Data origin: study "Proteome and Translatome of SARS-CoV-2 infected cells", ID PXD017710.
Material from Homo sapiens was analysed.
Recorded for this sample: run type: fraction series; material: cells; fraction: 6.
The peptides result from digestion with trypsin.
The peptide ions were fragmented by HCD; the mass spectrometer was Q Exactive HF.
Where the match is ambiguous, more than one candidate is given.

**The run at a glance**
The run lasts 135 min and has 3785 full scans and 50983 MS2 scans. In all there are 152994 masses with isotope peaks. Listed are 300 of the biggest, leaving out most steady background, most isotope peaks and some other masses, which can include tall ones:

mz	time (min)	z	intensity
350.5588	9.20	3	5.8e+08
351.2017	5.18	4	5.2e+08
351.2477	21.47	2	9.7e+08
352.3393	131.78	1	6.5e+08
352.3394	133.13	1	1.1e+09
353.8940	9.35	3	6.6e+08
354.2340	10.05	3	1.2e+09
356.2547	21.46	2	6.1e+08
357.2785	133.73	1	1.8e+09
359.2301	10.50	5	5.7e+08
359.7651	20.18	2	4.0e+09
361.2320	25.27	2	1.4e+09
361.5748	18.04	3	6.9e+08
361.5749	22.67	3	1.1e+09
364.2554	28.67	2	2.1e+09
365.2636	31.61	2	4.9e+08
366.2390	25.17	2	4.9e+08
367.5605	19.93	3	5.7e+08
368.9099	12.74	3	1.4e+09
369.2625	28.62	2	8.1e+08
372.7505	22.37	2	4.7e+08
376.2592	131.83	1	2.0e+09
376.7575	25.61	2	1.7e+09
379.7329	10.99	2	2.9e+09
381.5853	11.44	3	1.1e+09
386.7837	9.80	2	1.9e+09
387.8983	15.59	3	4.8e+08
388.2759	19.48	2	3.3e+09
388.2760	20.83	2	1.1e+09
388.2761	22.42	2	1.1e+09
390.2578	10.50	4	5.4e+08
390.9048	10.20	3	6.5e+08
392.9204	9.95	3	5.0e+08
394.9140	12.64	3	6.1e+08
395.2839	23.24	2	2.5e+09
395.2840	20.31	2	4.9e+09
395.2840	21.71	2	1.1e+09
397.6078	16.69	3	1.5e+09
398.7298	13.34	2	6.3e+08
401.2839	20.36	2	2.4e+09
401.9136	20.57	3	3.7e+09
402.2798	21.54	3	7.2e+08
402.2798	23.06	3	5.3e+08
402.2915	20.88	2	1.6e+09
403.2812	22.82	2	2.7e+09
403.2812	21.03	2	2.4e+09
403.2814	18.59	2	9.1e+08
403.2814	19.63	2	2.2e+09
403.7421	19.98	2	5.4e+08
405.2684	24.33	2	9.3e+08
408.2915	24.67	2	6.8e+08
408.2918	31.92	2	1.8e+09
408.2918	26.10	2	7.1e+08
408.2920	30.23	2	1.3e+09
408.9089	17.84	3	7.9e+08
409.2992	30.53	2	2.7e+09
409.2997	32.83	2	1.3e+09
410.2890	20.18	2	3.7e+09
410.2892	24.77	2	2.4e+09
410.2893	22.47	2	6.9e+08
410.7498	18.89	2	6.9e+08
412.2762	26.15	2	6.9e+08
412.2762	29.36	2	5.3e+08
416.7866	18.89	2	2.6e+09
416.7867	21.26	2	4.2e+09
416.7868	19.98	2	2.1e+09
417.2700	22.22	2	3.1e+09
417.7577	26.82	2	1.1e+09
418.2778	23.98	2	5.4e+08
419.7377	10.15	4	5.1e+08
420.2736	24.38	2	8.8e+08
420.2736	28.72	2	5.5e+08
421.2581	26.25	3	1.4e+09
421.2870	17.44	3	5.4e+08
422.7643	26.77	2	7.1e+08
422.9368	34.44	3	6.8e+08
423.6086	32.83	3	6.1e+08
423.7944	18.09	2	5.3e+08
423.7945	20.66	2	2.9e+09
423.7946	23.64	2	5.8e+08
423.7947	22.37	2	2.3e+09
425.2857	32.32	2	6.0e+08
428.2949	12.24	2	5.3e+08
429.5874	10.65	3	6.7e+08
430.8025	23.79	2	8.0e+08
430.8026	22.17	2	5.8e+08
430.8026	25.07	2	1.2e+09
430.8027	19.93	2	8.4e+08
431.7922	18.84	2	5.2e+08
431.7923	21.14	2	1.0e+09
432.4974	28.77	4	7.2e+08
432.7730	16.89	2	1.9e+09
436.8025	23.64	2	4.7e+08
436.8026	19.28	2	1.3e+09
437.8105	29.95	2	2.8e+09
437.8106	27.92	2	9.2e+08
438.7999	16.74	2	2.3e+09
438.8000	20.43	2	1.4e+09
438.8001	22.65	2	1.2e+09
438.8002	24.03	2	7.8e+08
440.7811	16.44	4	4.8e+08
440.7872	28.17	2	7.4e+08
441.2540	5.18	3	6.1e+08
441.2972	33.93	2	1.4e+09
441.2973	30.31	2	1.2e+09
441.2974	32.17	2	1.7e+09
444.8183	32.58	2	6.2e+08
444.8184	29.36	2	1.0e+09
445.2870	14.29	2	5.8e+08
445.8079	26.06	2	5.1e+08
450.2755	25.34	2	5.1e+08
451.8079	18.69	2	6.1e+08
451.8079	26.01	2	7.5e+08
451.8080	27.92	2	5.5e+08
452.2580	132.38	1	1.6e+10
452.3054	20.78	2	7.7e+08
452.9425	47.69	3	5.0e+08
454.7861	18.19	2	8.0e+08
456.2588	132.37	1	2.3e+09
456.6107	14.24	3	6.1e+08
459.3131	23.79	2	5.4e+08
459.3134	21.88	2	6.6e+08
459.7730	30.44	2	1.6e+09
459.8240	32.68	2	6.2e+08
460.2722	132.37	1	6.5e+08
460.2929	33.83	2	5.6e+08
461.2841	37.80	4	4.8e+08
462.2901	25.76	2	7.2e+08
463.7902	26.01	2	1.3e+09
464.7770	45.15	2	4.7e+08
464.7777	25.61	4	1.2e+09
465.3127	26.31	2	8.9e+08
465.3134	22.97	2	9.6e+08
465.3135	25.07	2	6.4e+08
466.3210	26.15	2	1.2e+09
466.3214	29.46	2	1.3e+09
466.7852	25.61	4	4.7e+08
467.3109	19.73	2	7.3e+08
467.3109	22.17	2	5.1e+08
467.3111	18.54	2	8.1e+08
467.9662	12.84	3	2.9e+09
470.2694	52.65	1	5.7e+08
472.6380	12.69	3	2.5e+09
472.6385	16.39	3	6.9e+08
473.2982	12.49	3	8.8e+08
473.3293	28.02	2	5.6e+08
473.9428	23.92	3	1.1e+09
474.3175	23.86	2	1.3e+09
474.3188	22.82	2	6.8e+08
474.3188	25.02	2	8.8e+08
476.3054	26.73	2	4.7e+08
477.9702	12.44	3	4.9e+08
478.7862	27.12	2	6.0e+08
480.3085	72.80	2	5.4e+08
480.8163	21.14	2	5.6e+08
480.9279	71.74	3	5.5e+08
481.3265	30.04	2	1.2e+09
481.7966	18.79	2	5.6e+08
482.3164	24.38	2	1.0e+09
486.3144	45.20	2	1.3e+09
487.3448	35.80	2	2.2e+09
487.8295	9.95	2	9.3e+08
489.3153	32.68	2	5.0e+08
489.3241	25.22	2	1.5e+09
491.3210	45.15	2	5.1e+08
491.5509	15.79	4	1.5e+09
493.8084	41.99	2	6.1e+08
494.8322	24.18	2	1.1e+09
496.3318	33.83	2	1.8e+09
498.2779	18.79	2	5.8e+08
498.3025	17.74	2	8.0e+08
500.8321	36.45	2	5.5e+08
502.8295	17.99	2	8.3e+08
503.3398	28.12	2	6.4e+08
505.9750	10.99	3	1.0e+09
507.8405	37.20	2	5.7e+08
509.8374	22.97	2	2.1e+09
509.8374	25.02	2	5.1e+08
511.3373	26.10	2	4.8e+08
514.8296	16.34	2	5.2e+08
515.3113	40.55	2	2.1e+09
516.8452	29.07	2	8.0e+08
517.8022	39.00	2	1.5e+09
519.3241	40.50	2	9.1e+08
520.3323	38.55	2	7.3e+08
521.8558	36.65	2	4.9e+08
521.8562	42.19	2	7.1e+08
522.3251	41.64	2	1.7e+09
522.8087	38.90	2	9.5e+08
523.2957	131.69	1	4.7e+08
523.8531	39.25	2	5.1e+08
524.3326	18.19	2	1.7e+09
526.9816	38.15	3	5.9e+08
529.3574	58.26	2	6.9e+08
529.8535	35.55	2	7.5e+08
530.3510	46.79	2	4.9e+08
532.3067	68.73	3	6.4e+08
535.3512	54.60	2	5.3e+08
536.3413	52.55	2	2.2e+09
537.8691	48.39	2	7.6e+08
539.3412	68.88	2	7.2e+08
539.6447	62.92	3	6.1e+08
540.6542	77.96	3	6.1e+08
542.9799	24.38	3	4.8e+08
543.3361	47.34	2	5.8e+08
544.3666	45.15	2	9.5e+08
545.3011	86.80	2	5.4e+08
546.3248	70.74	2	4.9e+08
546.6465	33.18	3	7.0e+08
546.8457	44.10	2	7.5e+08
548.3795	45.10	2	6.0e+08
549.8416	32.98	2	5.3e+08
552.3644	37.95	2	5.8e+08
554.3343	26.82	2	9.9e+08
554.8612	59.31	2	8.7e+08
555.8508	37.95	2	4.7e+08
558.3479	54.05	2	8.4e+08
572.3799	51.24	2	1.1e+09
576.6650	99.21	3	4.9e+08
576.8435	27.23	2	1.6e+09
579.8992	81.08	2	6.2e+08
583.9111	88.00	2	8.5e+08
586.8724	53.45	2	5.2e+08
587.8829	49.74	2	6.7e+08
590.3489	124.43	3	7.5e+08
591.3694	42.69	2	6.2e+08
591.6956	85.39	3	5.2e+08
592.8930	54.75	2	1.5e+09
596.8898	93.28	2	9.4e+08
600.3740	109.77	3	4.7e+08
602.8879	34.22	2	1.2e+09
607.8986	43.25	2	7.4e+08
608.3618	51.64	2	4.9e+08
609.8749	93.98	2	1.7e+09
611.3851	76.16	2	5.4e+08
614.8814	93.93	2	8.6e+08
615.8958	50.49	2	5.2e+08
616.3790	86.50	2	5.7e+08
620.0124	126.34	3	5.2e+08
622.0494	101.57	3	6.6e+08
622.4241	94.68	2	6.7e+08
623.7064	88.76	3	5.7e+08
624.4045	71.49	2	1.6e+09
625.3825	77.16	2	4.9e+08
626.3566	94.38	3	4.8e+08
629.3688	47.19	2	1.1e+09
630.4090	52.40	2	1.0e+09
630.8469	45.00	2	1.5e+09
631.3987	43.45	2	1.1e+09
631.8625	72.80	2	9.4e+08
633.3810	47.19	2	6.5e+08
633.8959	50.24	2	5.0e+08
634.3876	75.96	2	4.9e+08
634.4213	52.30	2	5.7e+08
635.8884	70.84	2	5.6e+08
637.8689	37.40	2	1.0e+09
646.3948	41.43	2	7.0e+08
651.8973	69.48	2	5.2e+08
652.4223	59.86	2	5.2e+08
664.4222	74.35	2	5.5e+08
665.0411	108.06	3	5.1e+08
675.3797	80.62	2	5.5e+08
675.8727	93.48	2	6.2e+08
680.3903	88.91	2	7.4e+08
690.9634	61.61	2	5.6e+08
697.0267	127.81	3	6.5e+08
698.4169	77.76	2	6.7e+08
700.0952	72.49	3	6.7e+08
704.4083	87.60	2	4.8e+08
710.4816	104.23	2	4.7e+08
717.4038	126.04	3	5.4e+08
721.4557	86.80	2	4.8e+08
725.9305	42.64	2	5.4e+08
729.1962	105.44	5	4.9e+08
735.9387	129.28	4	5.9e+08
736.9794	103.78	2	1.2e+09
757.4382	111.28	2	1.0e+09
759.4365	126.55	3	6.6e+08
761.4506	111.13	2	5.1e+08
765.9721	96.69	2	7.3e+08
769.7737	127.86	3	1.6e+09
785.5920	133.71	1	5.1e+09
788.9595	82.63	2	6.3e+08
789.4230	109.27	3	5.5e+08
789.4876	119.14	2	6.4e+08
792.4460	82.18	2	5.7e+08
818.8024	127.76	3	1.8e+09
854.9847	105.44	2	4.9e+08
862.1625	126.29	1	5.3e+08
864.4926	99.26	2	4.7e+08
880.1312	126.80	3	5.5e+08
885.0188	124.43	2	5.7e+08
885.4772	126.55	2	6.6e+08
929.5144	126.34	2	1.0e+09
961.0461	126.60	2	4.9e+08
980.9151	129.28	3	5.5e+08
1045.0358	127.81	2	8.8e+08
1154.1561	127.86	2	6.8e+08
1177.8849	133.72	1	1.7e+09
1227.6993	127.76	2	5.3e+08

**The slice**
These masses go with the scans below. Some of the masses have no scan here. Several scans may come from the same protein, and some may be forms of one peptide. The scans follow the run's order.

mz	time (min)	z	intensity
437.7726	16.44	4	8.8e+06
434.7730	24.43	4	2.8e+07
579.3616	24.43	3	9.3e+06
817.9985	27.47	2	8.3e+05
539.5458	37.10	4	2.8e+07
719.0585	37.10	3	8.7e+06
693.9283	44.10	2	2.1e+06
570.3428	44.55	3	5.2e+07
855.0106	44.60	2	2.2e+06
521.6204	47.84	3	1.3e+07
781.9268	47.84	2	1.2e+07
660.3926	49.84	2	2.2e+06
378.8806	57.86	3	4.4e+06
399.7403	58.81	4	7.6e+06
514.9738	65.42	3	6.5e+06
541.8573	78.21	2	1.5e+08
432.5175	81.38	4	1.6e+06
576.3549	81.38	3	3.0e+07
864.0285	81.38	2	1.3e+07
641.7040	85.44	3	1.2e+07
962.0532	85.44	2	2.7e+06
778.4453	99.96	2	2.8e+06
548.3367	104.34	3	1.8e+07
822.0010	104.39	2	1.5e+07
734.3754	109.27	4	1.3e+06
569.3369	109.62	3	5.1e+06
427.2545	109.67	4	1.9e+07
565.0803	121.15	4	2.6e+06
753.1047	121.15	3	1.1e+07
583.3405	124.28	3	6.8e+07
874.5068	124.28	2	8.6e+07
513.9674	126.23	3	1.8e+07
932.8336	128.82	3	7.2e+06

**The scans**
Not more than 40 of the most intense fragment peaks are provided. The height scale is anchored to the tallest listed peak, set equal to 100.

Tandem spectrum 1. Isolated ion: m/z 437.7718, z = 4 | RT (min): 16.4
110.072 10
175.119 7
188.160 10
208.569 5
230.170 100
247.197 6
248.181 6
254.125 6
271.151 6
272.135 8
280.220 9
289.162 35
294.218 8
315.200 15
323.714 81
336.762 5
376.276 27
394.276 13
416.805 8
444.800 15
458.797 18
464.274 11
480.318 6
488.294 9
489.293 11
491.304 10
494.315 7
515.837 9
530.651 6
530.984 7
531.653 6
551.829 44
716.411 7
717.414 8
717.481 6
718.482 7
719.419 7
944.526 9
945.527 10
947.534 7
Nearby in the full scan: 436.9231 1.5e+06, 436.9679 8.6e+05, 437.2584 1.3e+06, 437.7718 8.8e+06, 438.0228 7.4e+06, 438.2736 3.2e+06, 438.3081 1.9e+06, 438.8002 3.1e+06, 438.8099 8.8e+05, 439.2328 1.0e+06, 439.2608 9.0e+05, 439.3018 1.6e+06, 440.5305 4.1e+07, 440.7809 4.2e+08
Matched peaks:
intact tag	230.170
b1++	294.218
y3-NH3++	315.200
y3++	323.714
y1	376.276
b3++	394.276
b4++	458.797
b5++	494.315
b6++	551.829
Ranked matches:
1) (+229.16)-K(+229.16)LSEADNRK(+229.16), high

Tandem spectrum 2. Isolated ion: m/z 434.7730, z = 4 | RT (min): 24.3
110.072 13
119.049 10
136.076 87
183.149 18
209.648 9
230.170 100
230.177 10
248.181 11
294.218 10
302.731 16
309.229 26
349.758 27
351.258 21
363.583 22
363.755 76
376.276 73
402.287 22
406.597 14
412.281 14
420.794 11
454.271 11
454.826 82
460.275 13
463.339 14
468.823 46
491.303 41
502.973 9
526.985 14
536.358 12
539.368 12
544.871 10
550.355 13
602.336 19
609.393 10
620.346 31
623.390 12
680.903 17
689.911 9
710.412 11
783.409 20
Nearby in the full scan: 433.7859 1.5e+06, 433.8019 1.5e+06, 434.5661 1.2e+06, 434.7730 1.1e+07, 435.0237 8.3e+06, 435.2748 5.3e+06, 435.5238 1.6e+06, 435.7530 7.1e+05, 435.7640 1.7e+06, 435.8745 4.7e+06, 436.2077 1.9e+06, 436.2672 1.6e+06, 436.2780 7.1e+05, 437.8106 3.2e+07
Matched peaks:
Y immonium	136.076
intact tag	230.170
b1++	294.218
b2-NH3++	363.755
y1	376.276
b3-NH3++	412.281
b3++	420.794
b7+++	454.271
b4-NH3++	468.823
y2	491.303
b5-NH3++	550.355
y3-H2O	602.336
y3	620.346
b6++	623.390
b7++	680.903
y4	783.409
Ranked matches:
1) (+229.16)-K(+229.16)RPIYEDK(+229.16), high

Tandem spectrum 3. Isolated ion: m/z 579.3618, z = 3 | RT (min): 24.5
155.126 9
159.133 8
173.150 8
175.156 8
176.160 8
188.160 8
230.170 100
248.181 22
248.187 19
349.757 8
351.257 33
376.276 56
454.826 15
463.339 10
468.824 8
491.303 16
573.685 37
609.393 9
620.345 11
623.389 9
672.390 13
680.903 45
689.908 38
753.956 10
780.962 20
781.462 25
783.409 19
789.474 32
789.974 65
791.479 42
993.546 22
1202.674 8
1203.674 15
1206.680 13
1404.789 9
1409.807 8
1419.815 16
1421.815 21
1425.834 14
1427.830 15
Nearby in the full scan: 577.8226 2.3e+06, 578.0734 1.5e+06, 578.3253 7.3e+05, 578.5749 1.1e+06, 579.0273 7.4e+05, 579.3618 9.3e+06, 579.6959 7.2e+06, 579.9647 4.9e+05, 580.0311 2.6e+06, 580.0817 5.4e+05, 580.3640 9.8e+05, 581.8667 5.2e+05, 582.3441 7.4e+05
Same neutral mass as scan 2, in a different charge state and at about the same time. The peaks in common include that scan's b6++, b7++, y1, y2, y3 and y4.
Matched peaks:
intact tag	230.170
y1	376.276
b4-NH3++	468.824
y2	491.303
precursor-NH3+++	573.685
y3	620.345
b6++	623.389
b7-NH3++	672.390
b7++	680.903
y4	783.409
y6	993.546
Ranked matches:
1) (+229.16)-K(+229.16)RPIYEDK(+229.16), high

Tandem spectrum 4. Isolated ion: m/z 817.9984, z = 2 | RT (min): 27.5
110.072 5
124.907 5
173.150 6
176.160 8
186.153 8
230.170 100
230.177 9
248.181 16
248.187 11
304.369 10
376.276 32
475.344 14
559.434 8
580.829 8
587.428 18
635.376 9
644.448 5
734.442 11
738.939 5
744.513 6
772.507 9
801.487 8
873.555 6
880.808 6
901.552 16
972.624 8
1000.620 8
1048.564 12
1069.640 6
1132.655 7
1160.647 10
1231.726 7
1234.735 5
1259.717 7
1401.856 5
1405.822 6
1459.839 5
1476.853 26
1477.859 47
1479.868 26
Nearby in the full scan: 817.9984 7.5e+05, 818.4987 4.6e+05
Matched peaks:
intact tag	230.170
y1	376.276
y2	475.344
a1	559.434
b6++	580.829
b1	587.428
y3	635.376
b2	644.448
y4	734.442
a3	744.513
b3	772.507
a4	873.555
b4	901.552
a5	972.624
b5	1000.620
y7	1048.564
a6	1132.655
b6	1160.647
a7	1231.726
b7	1259.717
Ranked matches:
1) (+229.16)-K(+229.16)GQEVC(+57.02)VK(+229.16), high

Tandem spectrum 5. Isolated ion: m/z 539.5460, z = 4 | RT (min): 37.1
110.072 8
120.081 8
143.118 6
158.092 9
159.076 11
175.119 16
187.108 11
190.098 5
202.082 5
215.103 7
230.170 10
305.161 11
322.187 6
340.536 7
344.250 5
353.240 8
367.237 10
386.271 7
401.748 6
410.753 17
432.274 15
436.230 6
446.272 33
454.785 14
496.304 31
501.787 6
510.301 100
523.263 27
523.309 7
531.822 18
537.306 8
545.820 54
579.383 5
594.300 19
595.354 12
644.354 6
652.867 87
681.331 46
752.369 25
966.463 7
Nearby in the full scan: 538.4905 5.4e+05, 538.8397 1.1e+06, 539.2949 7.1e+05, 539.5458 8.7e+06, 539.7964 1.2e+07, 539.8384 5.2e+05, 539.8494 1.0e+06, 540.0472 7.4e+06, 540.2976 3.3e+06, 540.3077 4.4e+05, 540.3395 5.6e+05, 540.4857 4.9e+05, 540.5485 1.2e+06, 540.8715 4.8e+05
Matched peaks:
H immonium	110.072
F immonium	120.081
y1-NH3	158.092
internal SA	159.076
y1	175.119
internal VD-CO	187.108
internal SN	202.082
internal VD	215.103
intact tag	230.170
y2-NH3	305.161
y2	322.187
b7+++	340.536
b4++	367.237
b1	386.271
b5-H2O++	401.748
b5++	410.753
y3	436.230
b6++	446.272
b7-NH3++	501.787
b7++	510.301
y4	523.263
b8-NH3++	537.306
b8++	545.820
b3-NH3	579.383
y5	594.300
b9++	595.354
b10-NH3++	644.354
b10++	652.867
y6	681.331
y7	752.369
y9	966.463
Ranked matches:
1) (+229.16)-RPLHSAQAVDVASASNFR, high

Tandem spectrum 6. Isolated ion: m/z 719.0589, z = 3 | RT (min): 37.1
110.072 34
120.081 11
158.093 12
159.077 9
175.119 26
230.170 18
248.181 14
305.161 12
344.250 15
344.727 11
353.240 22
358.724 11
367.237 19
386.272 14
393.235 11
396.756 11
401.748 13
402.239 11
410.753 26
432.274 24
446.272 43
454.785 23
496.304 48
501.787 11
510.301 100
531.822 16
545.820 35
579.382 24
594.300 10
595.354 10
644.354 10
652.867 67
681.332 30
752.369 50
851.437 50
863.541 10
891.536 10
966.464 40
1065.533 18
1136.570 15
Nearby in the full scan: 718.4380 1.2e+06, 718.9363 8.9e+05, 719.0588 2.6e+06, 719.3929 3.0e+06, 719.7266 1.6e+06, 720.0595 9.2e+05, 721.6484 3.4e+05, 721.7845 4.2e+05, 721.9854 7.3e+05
The same neutral mass as scan 5, in a different charge state and at about the same time. The peaks in common include that scan's b8++, b9++, b10++, y1, y5, y6, y7 and y9.
Matched peaks:
H immonium	110.072
F immonium	120.081
y1-NH3	158.093
internal SA	159.077
y1	175.119
intact tag	230.170
y2-NH3	305.161
b4-NH3++	358.724
b4++	367.237
b1	386.272
b5-H2O++	401.748
b5-NH3++	402.239
b5++	410.753
b6++	446.272
b7-NH3++	501.787
b7++	510.301
b8++	545.820
b3-NH3	579.382
y5	594.300
b9++	595.354
b10-NH3++	644.354
b10++	652.867
y6	681.332
y7	752.369
y8	851.437
a6	863.541
b6	891.536
y9	966.464
y10	1065.533
y11	1136.570
Ranked matches:
1) (+229.16)-RPLHSAQAVDVASASNFR, high

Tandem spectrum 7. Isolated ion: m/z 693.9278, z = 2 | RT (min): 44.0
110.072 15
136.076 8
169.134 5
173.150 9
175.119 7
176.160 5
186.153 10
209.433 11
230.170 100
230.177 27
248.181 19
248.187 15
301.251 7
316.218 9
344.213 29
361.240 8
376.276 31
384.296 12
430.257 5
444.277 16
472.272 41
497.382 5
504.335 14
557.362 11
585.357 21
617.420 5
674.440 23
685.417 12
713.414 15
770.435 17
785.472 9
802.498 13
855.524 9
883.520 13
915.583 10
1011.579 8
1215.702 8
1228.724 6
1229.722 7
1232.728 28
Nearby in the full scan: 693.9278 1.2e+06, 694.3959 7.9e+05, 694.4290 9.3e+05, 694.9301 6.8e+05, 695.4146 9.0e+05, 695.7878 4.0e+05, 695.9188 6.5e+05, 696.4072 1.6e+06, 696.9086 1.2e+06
Matched peaks:
intact tag	230.170
a1	316.218
b1	344.213
y1	376.276
a2	444.277
b2	472.272
y2	504.335
a3	557.362
b3	585.357
y3	617.420
y4	674.440
precursor-NH3++	685.417
b4	713.414
b5	770.435
y5-NH3	785.472
y5	802.498
a6	855.524
b6	883.520
y6	915.583
b7	1011.579
Ranked matches:
1) (+229.16)-NQLQGLQK(+229.16), high

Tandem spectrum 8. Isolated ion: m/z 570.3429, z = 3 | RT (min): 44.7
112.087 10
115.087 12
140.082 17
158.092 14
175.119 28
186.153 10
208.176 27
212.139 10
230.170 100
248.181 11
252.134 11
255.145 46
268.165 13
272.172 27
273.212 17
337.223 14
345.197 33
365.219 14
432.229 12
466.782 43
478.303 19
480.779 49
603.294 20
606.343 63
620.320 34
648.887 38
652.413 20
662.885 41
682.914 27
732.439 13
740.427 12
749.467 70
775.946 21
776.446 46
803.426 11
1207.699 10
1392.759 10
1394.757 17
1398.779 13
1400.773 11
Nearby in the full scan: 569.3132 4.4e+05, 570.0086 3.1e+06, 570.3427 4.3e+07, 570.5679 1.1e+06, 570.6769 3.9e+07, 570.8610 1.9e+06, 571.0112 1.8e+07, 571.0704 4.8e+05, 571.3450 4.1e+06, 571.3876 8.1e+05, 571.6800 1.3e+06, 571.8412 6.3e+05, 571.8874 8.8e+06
Matched peaks:
R-NH3 immonium	112.087
y1-NH3	158.092
y1	175.119
intact tag	230.170
internal PPG	252.134
y2-NH3	255.145
internal PGL	268.165
y2	272.172
b1	345.197
internal PPGL	365.219
b2	432.229
internal PPGLL	478.303
b5++	480.779
b4	603.294
b8++	606.343
y6	652.413
b9++	662.885
y11++	682.914
y7-NH3	732.439
y7	749.467
Ranked matches:
1) (+229.16)-DSGNK(+229.16)PPGLLPR, high

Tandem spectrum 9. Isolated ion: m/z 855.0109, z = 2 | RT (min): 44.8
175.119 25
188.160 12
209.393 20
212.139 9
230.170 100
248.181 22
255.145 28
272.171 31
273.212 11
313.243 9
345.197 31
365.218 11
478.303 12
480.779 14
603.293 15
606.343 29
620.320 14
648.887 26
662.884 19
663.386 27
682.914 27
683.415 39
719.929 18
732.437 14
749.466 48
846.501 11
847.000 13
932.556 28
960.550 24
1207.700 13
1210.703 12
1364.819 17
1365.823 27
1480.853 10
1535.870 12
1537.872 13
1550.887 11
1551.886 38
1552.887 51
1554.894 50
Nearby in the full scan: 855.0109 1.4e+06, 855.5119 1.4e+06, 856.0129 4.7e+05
Same neutral mass as scan 8, at another charge and at about the same time. The peaks in common include scan 8's b1, b4, b8++, b9++, y1, y2, y7 and y11++.
Matched peaks:
y1	175.119
intact tag	230.170
y2-NH3	255.145
y2	272.171
b1	345.197
internal PPGL	365.218
internal PPGLL	478.303
b4	603.293
b8++	606.343
b9++	662.884
b9++ iso1	663.386
y11++	682.914
y11++ iso1	683.415
y7-NH3	732.437
y7	749.466
precursor-NH3++	846.501
precursor-NH3++ iso1	847.000
a5	932.556
b5	960.550
y11	1364.819
y11 iso1	1365.823
Ranked matches:
1) (+229.16)-DSGNK(+229.16)PPGLLPR, high

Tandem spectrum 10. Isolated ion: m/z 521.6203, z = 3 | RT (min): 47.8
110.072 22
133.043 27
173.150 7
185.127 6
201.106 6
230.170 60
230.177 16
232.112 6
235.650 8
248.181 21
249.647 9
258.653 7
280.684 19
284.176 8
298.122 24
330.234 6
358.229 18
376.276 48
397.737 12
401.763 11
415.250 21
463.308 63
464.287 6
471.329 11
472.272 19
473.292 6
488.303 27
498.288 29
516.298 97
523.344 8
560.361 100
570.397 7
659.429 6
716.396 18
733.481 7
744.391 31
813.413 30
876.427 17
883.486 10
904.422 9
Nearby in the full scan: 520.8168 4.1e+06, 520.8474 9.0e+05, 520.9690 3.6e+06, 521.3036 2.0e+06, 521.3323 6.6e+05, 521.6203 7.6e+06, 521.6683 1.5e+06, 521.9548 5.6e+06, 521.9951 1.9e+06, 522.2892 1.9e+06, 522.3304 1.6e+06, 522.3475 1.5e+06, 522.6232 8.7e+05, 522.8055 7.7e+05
Matched peaks:
C(cam) immonium	133.043
intact tag	230.170
y3++	280.684
a1	330.234
b1	358.229
y1	376.276
b2	415.250
y2	463.308
a3	488.303
b3-H2O	498.288
b3	516.298
y3	560.361
y4	659.429
a5	716.396
b5	744.391
a6	876.427
b6	904.422
Ranked matches:
1) (+229.16)-QGTPMC(+57.02)VPSK(+229.16), high

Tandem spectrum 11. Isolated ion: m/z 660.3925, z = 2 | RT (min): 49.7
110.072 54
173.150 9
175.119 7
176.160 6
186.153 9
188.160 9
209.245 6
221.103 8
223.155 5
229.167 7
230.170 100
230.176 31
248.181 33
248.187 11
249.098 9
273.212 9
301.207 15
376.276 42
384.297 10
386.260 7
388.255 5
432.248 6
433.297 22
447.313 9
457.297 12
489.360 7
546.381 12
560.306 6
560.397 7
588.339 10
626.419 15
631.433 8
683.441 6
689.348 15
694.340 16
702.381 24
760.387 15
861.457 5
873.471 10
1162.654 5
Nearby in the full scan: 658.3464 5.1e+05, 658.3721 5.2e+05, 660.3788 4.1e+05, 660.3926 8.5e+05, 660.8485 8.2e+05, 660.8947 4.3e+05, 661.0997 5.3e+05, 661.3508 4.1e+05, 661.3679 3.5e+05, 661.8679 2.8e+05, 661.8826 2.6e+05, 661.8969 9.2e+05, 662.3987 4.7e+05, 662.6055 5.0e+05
Matched peaks:
intact tag	230.170
a1	273.212
b1	301.207
y1	376.276
b2	432.248
y2	447.313
b3	560.306
y3	560.397
y4	631.433
b4	689.348
b5	760.387
b6	873.471
Ranked matches:
1) (+229.16)-AMQEALAK(+229.16), high

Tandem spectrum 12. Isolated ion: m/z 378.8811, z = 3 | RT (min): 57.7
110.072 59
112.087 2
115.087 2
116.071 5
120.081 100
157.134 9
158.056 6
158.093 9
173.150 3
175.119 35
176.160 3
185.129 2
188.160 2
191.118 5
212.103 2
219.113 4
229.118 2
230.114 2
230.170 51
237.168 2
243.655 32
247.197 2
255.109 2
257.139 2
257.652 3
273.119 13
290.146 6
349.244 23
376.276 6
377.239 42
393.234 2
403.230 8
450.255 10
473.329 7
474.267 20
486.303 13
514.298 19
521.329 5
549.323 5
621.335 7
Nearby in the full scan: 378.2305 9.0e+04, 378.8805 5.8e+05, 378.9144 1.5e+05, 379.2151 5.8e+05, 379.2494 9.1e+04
Matched peaks:
H immonium	110.072
R-NH3 immonium	112.087
F immonium	120.081
internal AI-CO	157.134
y1-NH3	158.093
y1	175.119
internal AI	185.129
internal FA-CO	191.118
internal FA	219.113
internal ID	229.118
intact tag	230.170
b2++	257.652
y2-NH3	273.119
y2	290.146
a1	349.244
b1	377.239
y3	403.230
y4	474.267
a2	486.303
b2	514.298
y5	621.335
Ranked matches:
1) (+229.16)-FHFAIDR, high

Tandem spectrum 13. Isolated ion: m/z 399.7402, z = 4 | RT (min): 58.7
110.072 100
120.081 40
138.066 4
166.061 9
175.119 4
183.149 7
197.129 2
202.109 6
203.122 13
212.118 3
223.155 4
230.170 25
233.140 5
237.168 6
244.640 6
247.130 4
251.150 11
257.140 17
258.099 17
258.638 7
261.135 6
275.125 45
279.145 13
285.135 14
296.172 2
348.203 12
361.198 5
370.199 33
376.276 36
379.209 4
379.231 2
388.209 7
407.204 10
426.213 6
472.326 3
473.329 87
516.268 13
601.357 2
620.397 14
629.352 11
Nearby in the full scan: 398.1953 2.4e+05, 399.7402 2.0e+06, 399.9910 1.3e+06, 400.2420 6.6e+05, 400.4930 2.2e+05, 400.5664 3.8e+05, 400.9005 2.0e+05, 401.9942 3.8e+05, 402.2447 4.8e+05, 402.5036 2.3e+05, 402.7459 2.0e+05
Matched peaks:
H immonium	110.072
F immonium	120.081
b2++	138.066
internal HL-CO	223.155
intact tag	230.170
y2++	237.168
a2	247.130
internal HL	251.150
internal HF-CO	257.140
b4++	258.638
b2	275.125
internal HF	285.135
internal PIH	348.203
b3-H2O	370.199
y1	376.276
internal HLQ	379.209
y4++	379.231
b3	388.209
y2	473.329
b4	516.268
a5	601.357
y3	620.397
b5	629.352
Ranked matches:
1) HHLQIPIHFPK(+229.16), high

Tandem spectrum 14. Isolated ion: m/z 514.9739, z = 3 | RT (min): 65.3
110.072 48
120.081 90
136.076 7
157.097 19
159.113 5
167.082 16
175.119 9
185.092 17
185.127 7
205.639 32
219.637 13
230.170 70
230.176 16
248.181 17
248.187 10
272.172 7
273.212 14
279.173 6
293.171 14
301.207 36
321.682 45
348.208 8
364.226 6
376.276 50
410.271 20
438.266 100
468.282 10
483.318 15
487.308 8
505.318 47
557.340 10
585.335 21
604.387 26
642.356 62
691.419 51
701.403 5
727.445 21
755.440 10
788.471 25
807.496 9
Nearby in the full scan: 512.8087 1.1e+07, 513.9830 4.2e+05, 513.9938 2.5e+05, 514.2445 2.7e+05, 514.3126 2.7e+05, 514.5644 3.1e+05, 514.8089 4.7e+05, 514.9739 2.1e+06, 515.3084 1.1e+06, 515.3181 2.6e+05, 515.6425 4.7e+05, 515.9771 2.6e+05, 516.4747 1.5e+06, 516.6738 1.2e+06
Matched peaks:
H immonium	110.072
F immonium	120.081
internal PS-CO	157.097
internal PS-H2O	167.082
internal PS	185.092
b2++	219.637
intact tag	230.170
a1	273.212
b3++	293.171
b1	301.207
b4++	321.682
y1	376.276
a2	410.271
b2	438.266
y2-H2O	487.308
y2	505.318
a3	557.340
b3	585.335
y3	604.387
b4	642.356
y4	691.419
a5	727.445
b5	755.440
y5	788.471
Ranked matches:
1) (+229.16)-AHFGLPSVEK(+229.16), high

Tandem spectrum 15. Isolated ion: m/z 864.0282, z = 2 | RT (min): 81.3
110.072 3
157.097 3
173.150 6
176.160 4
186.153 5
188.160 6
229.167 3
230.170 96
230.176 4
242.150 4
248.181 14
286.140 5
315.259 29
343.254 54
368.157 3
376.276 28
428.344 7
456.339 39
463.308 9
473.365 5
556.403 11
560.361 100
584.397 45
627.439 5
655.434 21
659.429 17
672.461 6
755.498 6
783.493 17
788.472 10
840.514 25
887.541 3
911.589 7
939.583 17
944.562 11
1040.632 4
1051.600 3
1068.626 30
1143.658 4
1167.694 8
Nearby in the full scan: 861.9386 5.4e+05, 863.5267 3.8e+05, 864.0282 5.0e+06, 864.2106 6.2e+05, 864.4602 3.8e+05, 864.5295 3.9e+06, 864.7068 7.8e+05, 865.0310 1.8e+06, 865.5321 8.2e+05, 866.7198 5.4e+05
Matched peaks:
internal GV	157.097
intact tag	230.170
internal LQ	242.150
internal GVE	286.140
a1	315.259
b1	343.254
y1	376.276
a2	428.344
b2	456.339
y2	463.308
a3	556.403
y3	560.361
b3	584.397
a4	627.439
b4	655.434
y4	659.429
a5	755.498
b5	783.493
y5	788.472
b6	840.514
y6	887.541
a7	911.589
b7	939.583
y7	944.562
a8	1040.632
b8-NH3	1051.600
b8	1068.626
y9	1143.658
b9	1167.694
Ranked matches:
1) (+229.16)-LLQAQGVEVPSK(+229.16), high

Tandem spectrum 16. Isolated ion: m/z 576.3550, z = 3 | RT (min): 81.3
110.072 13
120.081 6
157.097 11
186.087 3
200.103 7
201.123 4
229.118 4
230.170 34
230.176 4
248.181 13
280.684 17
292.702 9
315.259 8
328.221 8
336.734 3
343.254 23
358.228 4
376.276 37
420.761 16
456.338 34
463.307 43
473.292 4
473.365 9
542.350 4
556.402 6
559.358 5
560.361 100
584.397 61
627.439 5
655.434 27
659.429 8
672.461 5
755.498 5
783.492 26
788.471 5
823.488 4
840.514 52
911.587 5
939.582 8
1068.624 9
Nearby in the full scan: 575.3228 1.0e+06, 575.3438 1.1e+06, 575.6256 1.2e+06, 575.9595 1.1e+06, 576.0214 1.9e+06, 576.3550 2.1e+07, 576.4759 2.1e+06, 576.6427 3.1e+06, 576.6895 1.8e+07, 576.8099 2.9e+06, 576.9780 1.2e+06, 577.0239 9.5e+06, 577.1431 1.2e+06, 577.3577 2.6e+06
Same neutral mass as scan 15, in a different charge state and at about the same time. Recurring here: that scan's b6, b7, b8, y1, y2, y3, y4 and y5.
Matched peaks:
internal GV	157.097
internal QG	186.087
internal QA	200.103
internal VE-CO	201.123
internal VE	229.118
intact tag	230.170
y3++	280.684
a1	315.259
b1	343.254
y1	376.276
b2	456.338
y2	463.307
y3-H2O	542.350
a3	556.402
y3	560.361
b3	584.397
a4	627.439
b4	655.434
y4	659.429
a5	755.498
b5	783.492
y5	788.471
b6-NH3	823.488
b6	840.514
a7	911.587
b7	939.582
b8	1068.624
Ranked matches:
1) (+229.16)-LLQAQGVEVPSK(+229.16), high

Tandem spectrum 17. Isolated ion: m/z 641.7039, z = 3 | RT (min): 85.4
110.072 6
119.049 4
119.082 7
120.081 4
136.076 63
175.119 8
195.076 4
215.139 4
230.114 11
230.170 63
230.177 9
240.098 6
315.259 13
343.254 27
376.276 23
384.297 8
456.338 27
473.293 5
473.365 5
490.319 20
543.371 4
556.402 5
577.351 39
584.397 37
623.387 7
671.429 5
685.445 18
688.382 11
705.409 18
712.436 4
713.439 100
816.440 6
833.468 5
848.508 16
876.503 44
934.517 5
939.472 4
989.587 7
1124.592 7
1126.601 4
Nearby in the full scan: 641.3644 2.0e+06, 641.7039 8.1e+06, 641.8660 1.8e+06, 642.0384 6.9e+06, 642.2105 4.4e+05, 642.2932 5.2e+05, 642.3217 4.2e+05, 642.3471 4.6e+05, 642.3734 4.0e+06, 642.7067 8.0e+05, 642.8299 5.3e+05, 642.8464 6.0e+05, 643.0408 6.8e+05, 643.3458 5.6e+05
Matched peaks:
Y immonium	136.076
internal IT	215.139
internal TQ	230.114
intact tag	230.170
a1	315.259
b1	343.254
y1	376.276
b2	456.338
y2-NH3	473.293
y2	490.319
a3	556.402
y3	577.351
b3	584.397
a4	685.445
y4-NH3	688.382
y4	705.409
b4	713.439
y5-NH3	816.440
y5	833.468
a5	848.508
b5	876.503
y6	934.517
b6	989.587
Ranked matches:
1) (+229.16)-ILQEYITQQSNK(+229.16), high

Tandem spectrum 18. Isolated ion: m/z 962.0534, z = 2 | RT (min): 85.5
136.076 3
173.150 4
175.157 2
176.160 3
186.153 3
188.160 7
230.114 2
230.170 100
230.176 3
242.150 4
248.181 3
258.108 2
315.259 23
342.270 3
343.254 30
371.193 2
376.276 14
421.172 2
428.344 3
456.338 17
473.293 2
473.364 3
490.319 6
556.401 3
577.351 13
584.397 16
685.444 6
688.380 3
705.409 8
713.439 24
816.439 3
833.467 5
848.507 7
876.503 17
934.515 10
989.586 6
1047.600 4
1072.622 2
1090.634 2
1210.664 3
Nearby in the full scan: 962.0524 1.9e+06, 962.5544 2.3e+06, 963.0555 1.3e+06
Same neutral mass as scan 17, at another charge and at about the same time. The peaks in common include scan 17's b5, b6, y1, y2, y3, y4, y5 and y6.
Matched peaks:
Y immonium	136.076
internal TQ	230.114
intact tag	230.170
internal LQ	242.150
internal QE	258.108
a1	315.259
b1	343.254
internal LQE	371.193
y1	376.276
internal QEY	421.172
a2	428.344
b2	456.338
y2-NH3	473.293
y2	490.319
a3	556.401
y3	577.351
b3	584.397
a4	685.444
y4-NH3	688.380
y4	705.409
b4	713.439
y5-NH3	816.439
y5	833.467
a5	848.507
b5	876.503
y6	934.515
b6	989.586
y7	1047.600
b7-H2O	1072.622
b7	1090.634
y8	1210.664
Ranked matches:
1) (+229.16)-ILQEYITQQSNK(+229.16), high

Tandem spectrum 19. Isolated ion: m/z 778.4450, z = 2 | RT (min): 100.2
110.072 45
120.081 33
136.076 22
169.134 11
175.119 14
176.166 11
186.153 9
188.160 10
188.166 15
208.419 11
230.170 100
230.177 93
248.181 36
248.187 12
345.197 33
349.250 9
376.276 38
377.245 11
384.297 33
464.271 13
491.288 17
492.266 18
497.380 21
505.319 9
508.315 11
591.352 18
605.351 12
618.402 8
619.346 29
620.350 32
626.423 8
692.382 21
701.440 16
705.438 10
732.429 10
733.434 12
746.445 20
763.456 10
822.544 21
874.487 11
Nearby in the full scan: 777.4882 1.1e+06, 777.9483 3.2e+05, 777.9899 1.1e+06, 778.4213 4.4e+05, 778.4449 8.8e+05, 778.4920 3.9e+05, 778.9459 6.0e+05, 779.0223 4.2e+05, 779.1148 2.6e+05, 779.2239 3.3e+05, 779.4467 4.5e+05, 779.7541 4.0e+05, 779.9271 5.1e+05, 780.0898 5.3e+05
Matched peaks:
F immonium	120.081
intact tag	230.170
b1	345.197
y1	376.276
a2	464.271
b2	492.266
y2	505.319
b3	605.351
y3	618.402
b4	692.382
y4-CH4SO	701.440
precursor-CH4SO++	746.445
b6-CH4SO	874.487
Ranked matches:
1) (+229.16)-DFLSVM(+15.99)LEK(+229.16), high

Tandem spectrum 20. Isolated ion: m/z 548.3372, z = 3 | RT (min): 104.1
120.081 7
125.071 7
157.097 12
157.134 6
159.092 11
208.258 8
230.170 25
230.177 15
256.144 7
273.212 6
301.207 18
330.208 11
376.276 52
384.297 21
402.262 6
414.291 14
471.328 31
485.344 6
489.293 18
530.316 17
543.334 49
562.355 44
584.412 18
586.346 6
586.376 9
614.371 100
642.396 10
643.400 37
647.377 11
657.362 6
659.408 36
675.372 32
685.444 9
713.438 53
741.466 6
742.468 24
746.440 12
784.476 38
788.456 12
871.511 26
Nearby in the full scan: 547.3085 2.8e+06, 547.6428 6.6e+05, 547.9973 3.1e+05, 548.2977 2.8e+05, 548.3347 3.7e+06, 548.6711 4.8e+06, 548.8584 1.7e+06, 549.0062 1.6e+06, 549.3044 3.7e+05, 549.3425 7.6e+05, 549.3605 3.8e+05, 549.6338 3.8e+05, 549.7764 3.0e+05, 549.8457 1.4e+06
Matched peaks:
W immonium	159.092
intact tag	230.170
a1	273.212
b1	301.207
y3++	330.208
y1	376.276
b2	414.291
b3	543.334
y2	562.355
a4	586.376
b4	614.371
y3	659.408
a5	685.444
b5	713.438
y4	746.440
b6	784.476
Ranked matches:
1) (+229.16)-AIEAVAISPWK(+229.16), high

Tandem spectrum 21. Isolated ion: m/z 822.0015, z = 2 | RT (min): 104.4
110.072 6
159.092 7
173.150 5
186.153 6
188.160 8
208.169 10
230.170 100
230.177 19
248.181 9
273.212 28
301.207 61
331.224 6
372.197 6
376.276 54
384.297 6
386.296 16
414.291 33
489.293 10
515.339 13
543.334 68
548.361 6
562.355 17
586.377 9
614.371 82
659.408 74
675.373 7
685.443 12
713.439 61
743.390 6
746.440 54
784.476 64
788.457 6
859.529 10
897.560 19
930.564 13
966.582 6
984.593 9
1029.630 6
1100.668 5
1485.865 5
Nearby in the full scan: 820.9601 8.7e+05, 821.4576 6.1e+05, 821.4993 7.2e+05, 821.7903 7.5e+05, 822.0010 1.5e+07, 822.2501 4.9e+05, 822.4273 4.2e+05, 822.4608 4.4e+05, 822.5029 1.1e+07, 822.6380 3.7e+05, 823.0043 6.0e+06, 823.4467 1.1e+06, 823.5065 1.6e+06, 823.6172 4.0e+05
Same neutral mass as scan 20, in a different charge state and at about the same time. Shared peaks include that scan's b3, b4, b5, b6, y1, y2, y3 and y4.
Matched peaks:
W immonium	159.092
intact tag	230.170
a1	273.212
b1	301.207
y1	376.276
a2	386.296
b2	414.291
a3	515.339
b3	543.334
y2	562.355
a4	586.377
b4	614.371
y3	659.408
a5	685.443
b5	713.439
y4	746.440
b6	784.476
y5	859.529
b7	897.560
y6	930.564
b8-H2O	966.582
b8	984.593
y7	1029.630
y8	1100.668
Ranked matches:
1) (+229.16)-AIEAVAISPWK(+229.16), high

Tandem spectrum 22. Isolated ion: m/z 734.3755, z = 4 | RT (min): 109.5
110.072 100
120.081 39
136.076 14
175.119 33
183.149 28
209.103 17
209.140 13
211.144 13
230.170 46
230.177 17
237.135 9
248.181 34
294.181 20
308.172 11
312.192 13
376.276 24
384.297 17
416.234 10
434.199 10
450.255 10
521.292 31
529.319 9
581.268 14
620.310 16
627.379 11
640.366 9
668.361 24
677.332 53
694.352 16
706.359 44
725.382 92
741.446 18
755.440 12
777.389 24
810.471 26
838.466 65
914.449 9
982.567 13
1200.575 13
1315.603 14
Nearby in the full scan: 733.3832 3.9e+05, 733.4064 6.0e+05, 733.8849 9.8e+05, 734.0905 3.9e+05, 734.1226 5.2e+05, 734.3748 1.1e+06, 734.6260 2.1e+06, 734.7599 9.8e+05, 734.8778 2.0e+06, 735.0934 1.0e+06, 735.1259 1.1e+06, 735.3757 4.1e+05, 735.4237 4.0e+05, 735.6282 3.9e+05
Matched peaks:
H immonium	110.072
F immonium	120.081
Y immonium	136.076
y1	175.119
internal LP-CO	183.149
internal AH	209.103
internal HV-CO	209.140
internal LP	211.144
intact tag	230.170
internal HV	237.135
internal PIT-H2O	294.181
internal VAH	308.172
internal PIT	312.192
y4	434.199
b2	450.255
b3	521.292
y5	581.268
a4	640.366
b4	668.361
y6-NH3	677.332
y6	694.352
b5	725.382
y7-CH4SO	777.389
a6	810.471
b6	838.466
y8-CH4SO	914.449
y11-CH4SO	1200.575
y12-CH4SO	1315.603
Ranked matches:
1) (+229.16)-YGAFGLPITVAHVDGQTHM(+15.99)LFGSDR, fairly high

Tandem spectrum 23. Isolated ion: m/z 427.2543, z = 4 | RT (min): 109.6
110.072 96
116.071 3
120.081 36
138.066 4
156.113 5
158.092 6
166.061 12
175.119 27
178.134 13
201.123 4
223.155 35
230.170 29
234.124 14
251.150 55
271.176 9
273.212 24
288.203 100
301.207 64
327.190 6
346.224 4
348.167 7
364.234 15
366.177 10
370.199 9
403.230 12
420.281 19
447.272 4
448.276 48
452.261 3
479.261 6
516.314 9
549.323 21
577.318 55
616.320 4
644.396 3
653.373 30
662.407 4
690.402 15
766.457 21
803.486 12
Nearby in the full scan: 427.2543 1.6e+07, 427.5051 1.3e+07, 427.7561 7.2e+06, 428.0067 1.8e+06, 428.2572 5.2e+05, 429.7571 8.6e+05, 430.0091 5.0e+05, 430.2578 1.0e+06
Matched peaks:
H immonium	110.072
F immonium	120.081
y1-NH3	158.092
y1	175.119
internal LH-CO	223.155
intact tag	230.170
internal LH	251.150
y2-NH3	271.176
a1	273.212
y2	288.203
b1	301.207
y5++	327.190
internal LLH	364.234
internal HLD	366.177
y3	403.230
a2	420.281
b2	448.276
y7++	452.261
internal LHLD	479.261
y4	516.314
a3	549.323
b3	577.318
y5	653.373
a4	662.407
b4	690.402
y6	766.457
b5	803.486
Ranked matches:
1) (+229.16)-AFELLHLHLDLR, high

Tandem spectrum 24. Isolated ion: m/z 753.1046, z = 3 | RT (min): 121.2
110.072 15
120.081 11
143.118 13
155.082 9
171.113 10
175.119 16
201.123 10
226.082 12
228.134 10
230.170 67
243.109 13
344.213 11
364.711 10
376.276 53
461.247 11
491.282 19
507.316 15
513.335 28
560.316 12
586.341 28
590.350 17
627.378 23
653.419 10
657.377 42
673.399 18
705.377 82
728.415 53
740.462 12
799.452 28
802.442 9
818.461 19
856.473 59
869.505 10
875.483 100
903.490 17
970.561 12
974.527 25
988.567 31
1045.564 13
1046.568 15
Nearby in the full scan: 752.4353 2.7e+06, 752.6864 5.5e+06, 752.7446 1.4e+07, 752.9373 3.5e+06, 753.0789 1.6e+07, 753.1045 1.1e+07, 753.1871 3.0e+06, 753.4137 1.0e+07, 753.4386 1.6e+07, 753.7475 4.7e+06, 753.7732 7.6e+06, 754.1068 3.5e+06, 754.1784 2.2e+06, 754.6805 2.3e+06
Matched peaks:
H immonium	110.072
F immonium	120.081
internal IG-CO	143.118
internal IG	171.113
internal VT	201.123
internal IN	228.134
intact tag	230.170
b1	344.213
y1	376.276
b2	491.282
y2	513.335
b3	590.350
y3	627.378
b4	705.377
y4	740.462
b5	818.461
y5	869.505
b6	875.483
b7-H2O	970.561
b7	988.567
Ranked matches:
1) (+229.16)-NFVDIGIVTSIEINHK(+229.16), high
Likely also present: (+229.16)-LNEAAAGLNQAATELVQASR (3+, m/z 752.75): y1 175.119, y4 461.247, y5 560.316, b3 586.341, b4 657.377, y6 673.399, b5 728.415, b6 799.452, y7 802.442, b7 856.473, y8 903.490, y9 974.527, y10 1045.564

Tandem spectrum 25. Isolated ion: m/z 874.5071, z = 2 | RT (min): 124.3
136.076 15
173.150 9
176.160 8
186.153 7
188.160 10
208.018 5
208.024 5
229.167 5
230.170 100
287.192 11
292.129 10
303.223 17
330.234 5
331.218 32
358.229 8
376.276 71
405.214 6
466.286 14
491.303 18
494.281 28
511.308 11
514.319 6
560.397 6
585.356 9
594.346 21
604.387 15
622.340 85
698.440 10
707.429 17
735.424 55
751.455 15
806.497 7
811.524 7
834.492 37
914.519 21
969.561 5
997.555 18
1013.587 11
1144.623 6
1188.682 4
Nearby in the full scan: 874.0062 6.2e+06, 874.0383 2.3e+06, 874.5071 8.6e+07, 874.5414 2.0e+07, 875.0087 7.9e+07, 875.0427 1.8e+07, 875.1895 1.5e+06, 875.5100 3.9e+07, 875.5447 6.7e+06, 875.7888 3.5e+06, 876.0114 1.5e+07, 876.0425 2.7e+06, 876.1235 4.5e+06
Matched peaks:
Y immonium	136.076
intact tag	230.170
internal YQ	292.129
a1	303.223
b1	331.218
y1	376.276
internal YQL	405.214
a2	466.286
y2	491.303
b2	494.281
a3	594.346
y3	604.387
b3	622.340
a4	707.429
b4	735.424
y4	751.455
a5	806.497
b5	834.492
y5	914.519
a6	969.561
b6	997.555
y6	1013.587
b7	1144.623
Ranked matches:
1) (+229.16)-TYQLVYFLDK(+229.16), high
Likely also present: (+229.16)-GAVGALLVYDIAK(+229.16) (2+, m/z 874.54): b2 358.229, b4 514.319, y3 560.397, b5 585.356, b6 698.440, b7 811.524, b10 1188.682

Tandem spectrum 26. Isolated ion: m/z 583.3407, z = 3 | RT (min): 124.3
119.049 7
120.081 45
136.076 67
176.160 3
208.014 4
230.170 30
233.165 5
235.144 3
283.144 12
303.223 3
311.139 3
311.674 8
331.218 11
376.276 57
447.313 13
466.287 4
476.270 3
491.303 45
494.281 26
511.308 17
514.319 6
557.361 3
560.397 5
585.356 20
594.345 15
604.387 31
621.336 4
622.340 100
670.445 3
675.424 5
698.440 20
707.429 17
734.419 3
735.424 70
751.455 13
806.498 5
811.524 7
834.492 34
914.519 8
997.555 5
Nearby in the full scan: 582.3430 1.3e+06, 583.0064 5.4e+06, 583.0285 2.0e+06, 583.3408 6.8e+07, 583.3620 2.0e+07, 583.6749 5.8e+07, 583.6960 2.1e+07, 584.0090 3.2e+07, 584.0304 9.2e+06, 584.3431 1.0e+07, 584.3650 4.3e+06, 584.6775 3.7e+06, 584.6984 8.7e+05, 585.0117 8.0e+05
Same neutral mass as scan 25, in a different charge state and at about the same time. Shared peaks include scan 25's b4, b5, b6, y1, y2, y3, y4 and y5.
Matched peaks:
F immonium	120.081
Y immonium	136.076
intact tag	230.170
internal YF-CO	283.144
a1	303.223
internal YF	311.139
b1	331.218
y1	376.276
a2	466.287
b2-H2O	476.270
y2	491.303
b2	494.281
a3	594.345
y3	604.387
b3	622.340
a4	707.429
b4	735.424
y4	751.455
a5	806.498
b5	834.492
y5	914.519
b6	997.555
Ranked matches:
1) (+229.16)-TYQLVYFLDK(+229.16), high
Likely also present: (+229.16)-GAVGALLVYDIAK(+229.16) (3+, m/z 583.36): y2 447.313, b4 514.319, y3 560.397, b5 585.356, y4 675.424, b6 698.440, b7 811.524

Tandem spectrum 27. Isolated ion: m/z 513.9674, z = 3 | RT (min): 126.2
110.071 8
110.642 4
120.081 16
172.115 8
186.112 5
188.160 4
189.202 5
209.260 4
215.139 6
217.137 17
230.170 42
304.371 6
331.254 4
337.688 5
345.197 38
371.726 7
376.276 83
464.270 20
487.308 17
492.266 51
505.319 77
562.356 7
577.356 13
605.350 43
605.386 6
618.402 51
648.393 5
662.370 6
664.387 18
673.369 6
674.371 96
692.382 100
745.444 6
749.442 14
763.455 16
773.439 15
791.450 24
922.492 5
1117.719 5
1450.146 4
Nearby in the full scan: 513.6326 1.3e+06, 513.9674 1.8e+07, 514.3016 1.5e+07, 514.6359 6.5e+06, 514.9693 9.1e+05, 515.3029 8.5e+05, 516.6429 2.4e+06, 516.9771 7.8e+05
Against scan 19, the neutral mass is about 16.00 Da lighter. Recurring here: that scan's b1, b2, b3, b4, y1, y2 and y3.
Matched peaks:
F immonium	120.081
intact tag	230.170
b1	345.197
y1	376.276
a2	464.270
y2-H2O	487.308
b2	492.266
y2	505.319
a3	577.356
b3	605.350
y3	618.402
a4	664.387
b4-H2O	674.371
b4	692.382
y4	749.442
a5	763.455
b5-H2O	773.439
b5	791.450
b6	922.492
Ranked matches:
1) (+229.16)-DFLSVMLEK(+229.16), high

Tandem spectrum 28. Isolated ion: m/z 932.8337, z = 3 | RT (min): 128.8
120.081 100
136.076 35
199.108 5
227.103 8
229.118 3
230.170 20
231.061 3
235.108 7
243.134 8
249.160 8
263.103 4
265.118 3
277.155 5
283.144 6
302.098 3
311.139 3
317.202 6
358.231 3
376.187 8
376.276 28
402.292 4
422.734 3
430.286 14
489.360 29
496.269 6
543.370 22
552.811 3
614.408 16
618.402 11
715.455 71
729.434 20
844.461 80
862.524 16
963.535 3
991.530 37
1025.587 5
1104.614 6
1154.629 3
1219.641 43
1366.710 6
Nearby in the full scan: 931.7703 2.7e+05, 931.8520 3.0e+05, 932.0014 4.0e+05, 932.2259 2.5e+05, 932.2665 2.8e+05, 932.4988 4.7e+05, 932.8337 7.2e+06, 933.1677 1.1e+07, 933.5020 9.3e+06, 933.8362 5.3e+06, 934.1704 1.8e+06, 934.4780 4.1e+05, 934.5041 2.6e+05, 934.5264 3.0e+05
Matched peaks:
F immonium	120.081
Y immonium	136.076
internal PE-CO	199.108
internal PE	227.103
internal LD	229.118
intact tag	230.170
internal DD	231.061
internal DF-CO	235.108
internal LE	243.134
internal YL-CO	249.160
internal DF	263.103
internal YL	277.155
internal FY-CO	283.144
internal ADD	302.098
internal FY	311.139
b1	317.202
y4++	358.231
internal DFL	376.187
y1	376.276
a2	402.292
b2	430.286
y2	489.360
b3	543.370
b4	614.408
y3	618.402
y4	715.455
b5	729.434
b6	844.461
y5	862.524
a7	963.535
b7	991.530
y6	1025.587
b8	1104.614
y7	1154.629
b9	1219.641
b10	1366.710
Ranked matches:
1) (+229.16)-SILADDFLDFYLEYFPELK(+229.16), high

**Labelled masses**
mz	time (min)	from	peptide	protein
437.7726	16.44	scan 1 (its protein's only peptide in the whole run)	(+229.16)-K(+229.16)LSEADNRK(+229.16)	SSR3 (rests on one peptide)
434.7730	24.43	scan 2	(+229.16)-K(+229.16)RPIYEDK(+229.16)	EIF5B
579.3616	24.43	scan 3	(+229.16)-K(+229.16)RPIYEDK(+229.16)	EIF5B
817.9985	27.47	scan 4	(+229.16)-K(+229.16)GQEVC(+57.02)VK(+229.16)	EIF5B
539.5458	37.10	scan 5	(+229.16)-RPLHSAQAVDVASASNFR	RNPEP
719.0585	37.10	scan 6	(+229.16)-RPLHSAQAVDVASASNFR	RNPEP
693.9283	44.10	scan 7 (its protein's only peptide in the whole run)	(+229.16)-NQLQGLQK(+229.16)	NCAPG2 (rests on one peptide)
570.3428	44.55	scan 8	(+229.16)-DSGNK(+229.16)PPGLLPR	GSTK1
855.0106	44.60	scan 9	(+229.16)-DSGNK(+229.16)PPGLLPR	GSTK1
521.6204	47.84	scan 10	(+229.16)-QGTPMC(+57.02)VPSK(+229.16)	EIF5B
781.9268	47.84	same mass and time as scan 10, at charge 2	(+229.16)-QGTPMC(+57.02)VPSK(+229.16)	EIF5B
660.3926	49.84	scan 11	(+229.16)-AMQEALAK(+229.16)	EIF5B
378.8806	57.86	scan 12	(+229.16)-FHFAIDR	OPLAH
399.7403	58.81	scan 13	HHLQIPIHFPK(+229.16)	GSTK1
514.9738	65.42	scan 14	(+229.16)-AHFGLPSVEK(+229.16)	AP1M2
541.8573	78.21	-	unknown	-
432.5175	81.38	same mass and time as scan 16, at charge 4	(+229.16)-LLQAQGVEVPSK(+229.16)	EIF5B
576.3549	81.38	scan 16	(+229.16)-LLQAQGVEVPSK(+229.16)	EIF5B
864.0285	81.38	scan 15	(+229.16)-LLQAQGVEVPSK(+229.16)	EIF5B
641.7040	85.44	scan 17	(+229.16)-ILQEYITQQSNK(+229.16)	AP1M2
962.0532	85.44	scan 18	(+229.16)-ILQEYITQQSNK(+229.16)	AP1M2
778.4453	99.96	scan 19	(+229.16)-DFLSVM(+15.99)LEK(+229.16)	GSTK1
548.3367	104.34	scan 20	(+229.16)-AIEAVAISPWK(+229.16)	RNPEP
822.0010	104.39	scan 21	(+229.16)-AIEAVAISPWK(+229.16)	RNPEP
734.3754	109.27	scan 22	(+229.16)-YGAFGLPITVAHVDGQTHM(+15.99)LFGSDR	GSTK1
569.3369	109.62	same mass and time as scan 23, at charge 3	(+229.16)-AFELLHLHLDLR	RNPEP
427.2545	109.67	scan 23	(+229.16)-AFELLHLHLDLR	RNPEP
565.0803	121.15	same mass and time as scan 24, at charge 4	(+229.16)-NFVDIGIVTSIEINHK(+229.16)	EIF5B
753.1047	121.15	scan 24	(+229.16)-NFVDIGIVTSIEINHK(+229.16)	EIF5B
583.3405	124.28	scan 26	(+229.16)-TYQLVYFLDK(+229.16)	RNPEP
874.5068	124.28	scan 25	(+229.16)-TYQLVYFLDK(+229.16)	RNPEP
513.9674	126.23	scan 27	(+229.16)-DFLSVMLEK(+229.16)	GSTK1
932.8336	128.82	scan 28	(+229.16)-SILADDFLDFYLEYFPELK(+229.16)	RNPEP

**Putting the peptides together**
- Scans 2, 3, 4, 10, 11, 15, 16 and 24: 6 peptides of Eukaryotic translation initiation factor 5B (EIF5B, O60841). These scans cover residues 343-350, 425-436, 442-449, 1121-1146 and 1153-1160 of its 1220 residues.
- Scans 5, 6, 20, 21, 23, 25, 26 and 28: 5 peptides of Aminopeptidase B (RNPEP, Q9H4A4). These scans cover residues 15-44, 449-467 and 521-541 of its 650 residues.
- Scans 8, 9, 13, 19, 22 and 27: 4 peptides of Glutathione S-transferase kappa 1 (GSTK1, Q9Y2Q3). These scans cover residues 50-61, 75-94 and 178-202 of its 226 residues.
- Scans 14, 17 and 18: 2 peptides of AP-1 complex subunit mu-2 (AP1M2, Q9Y6Q5). These scans cover residues 130-141 and 358-367 of its 423 residues.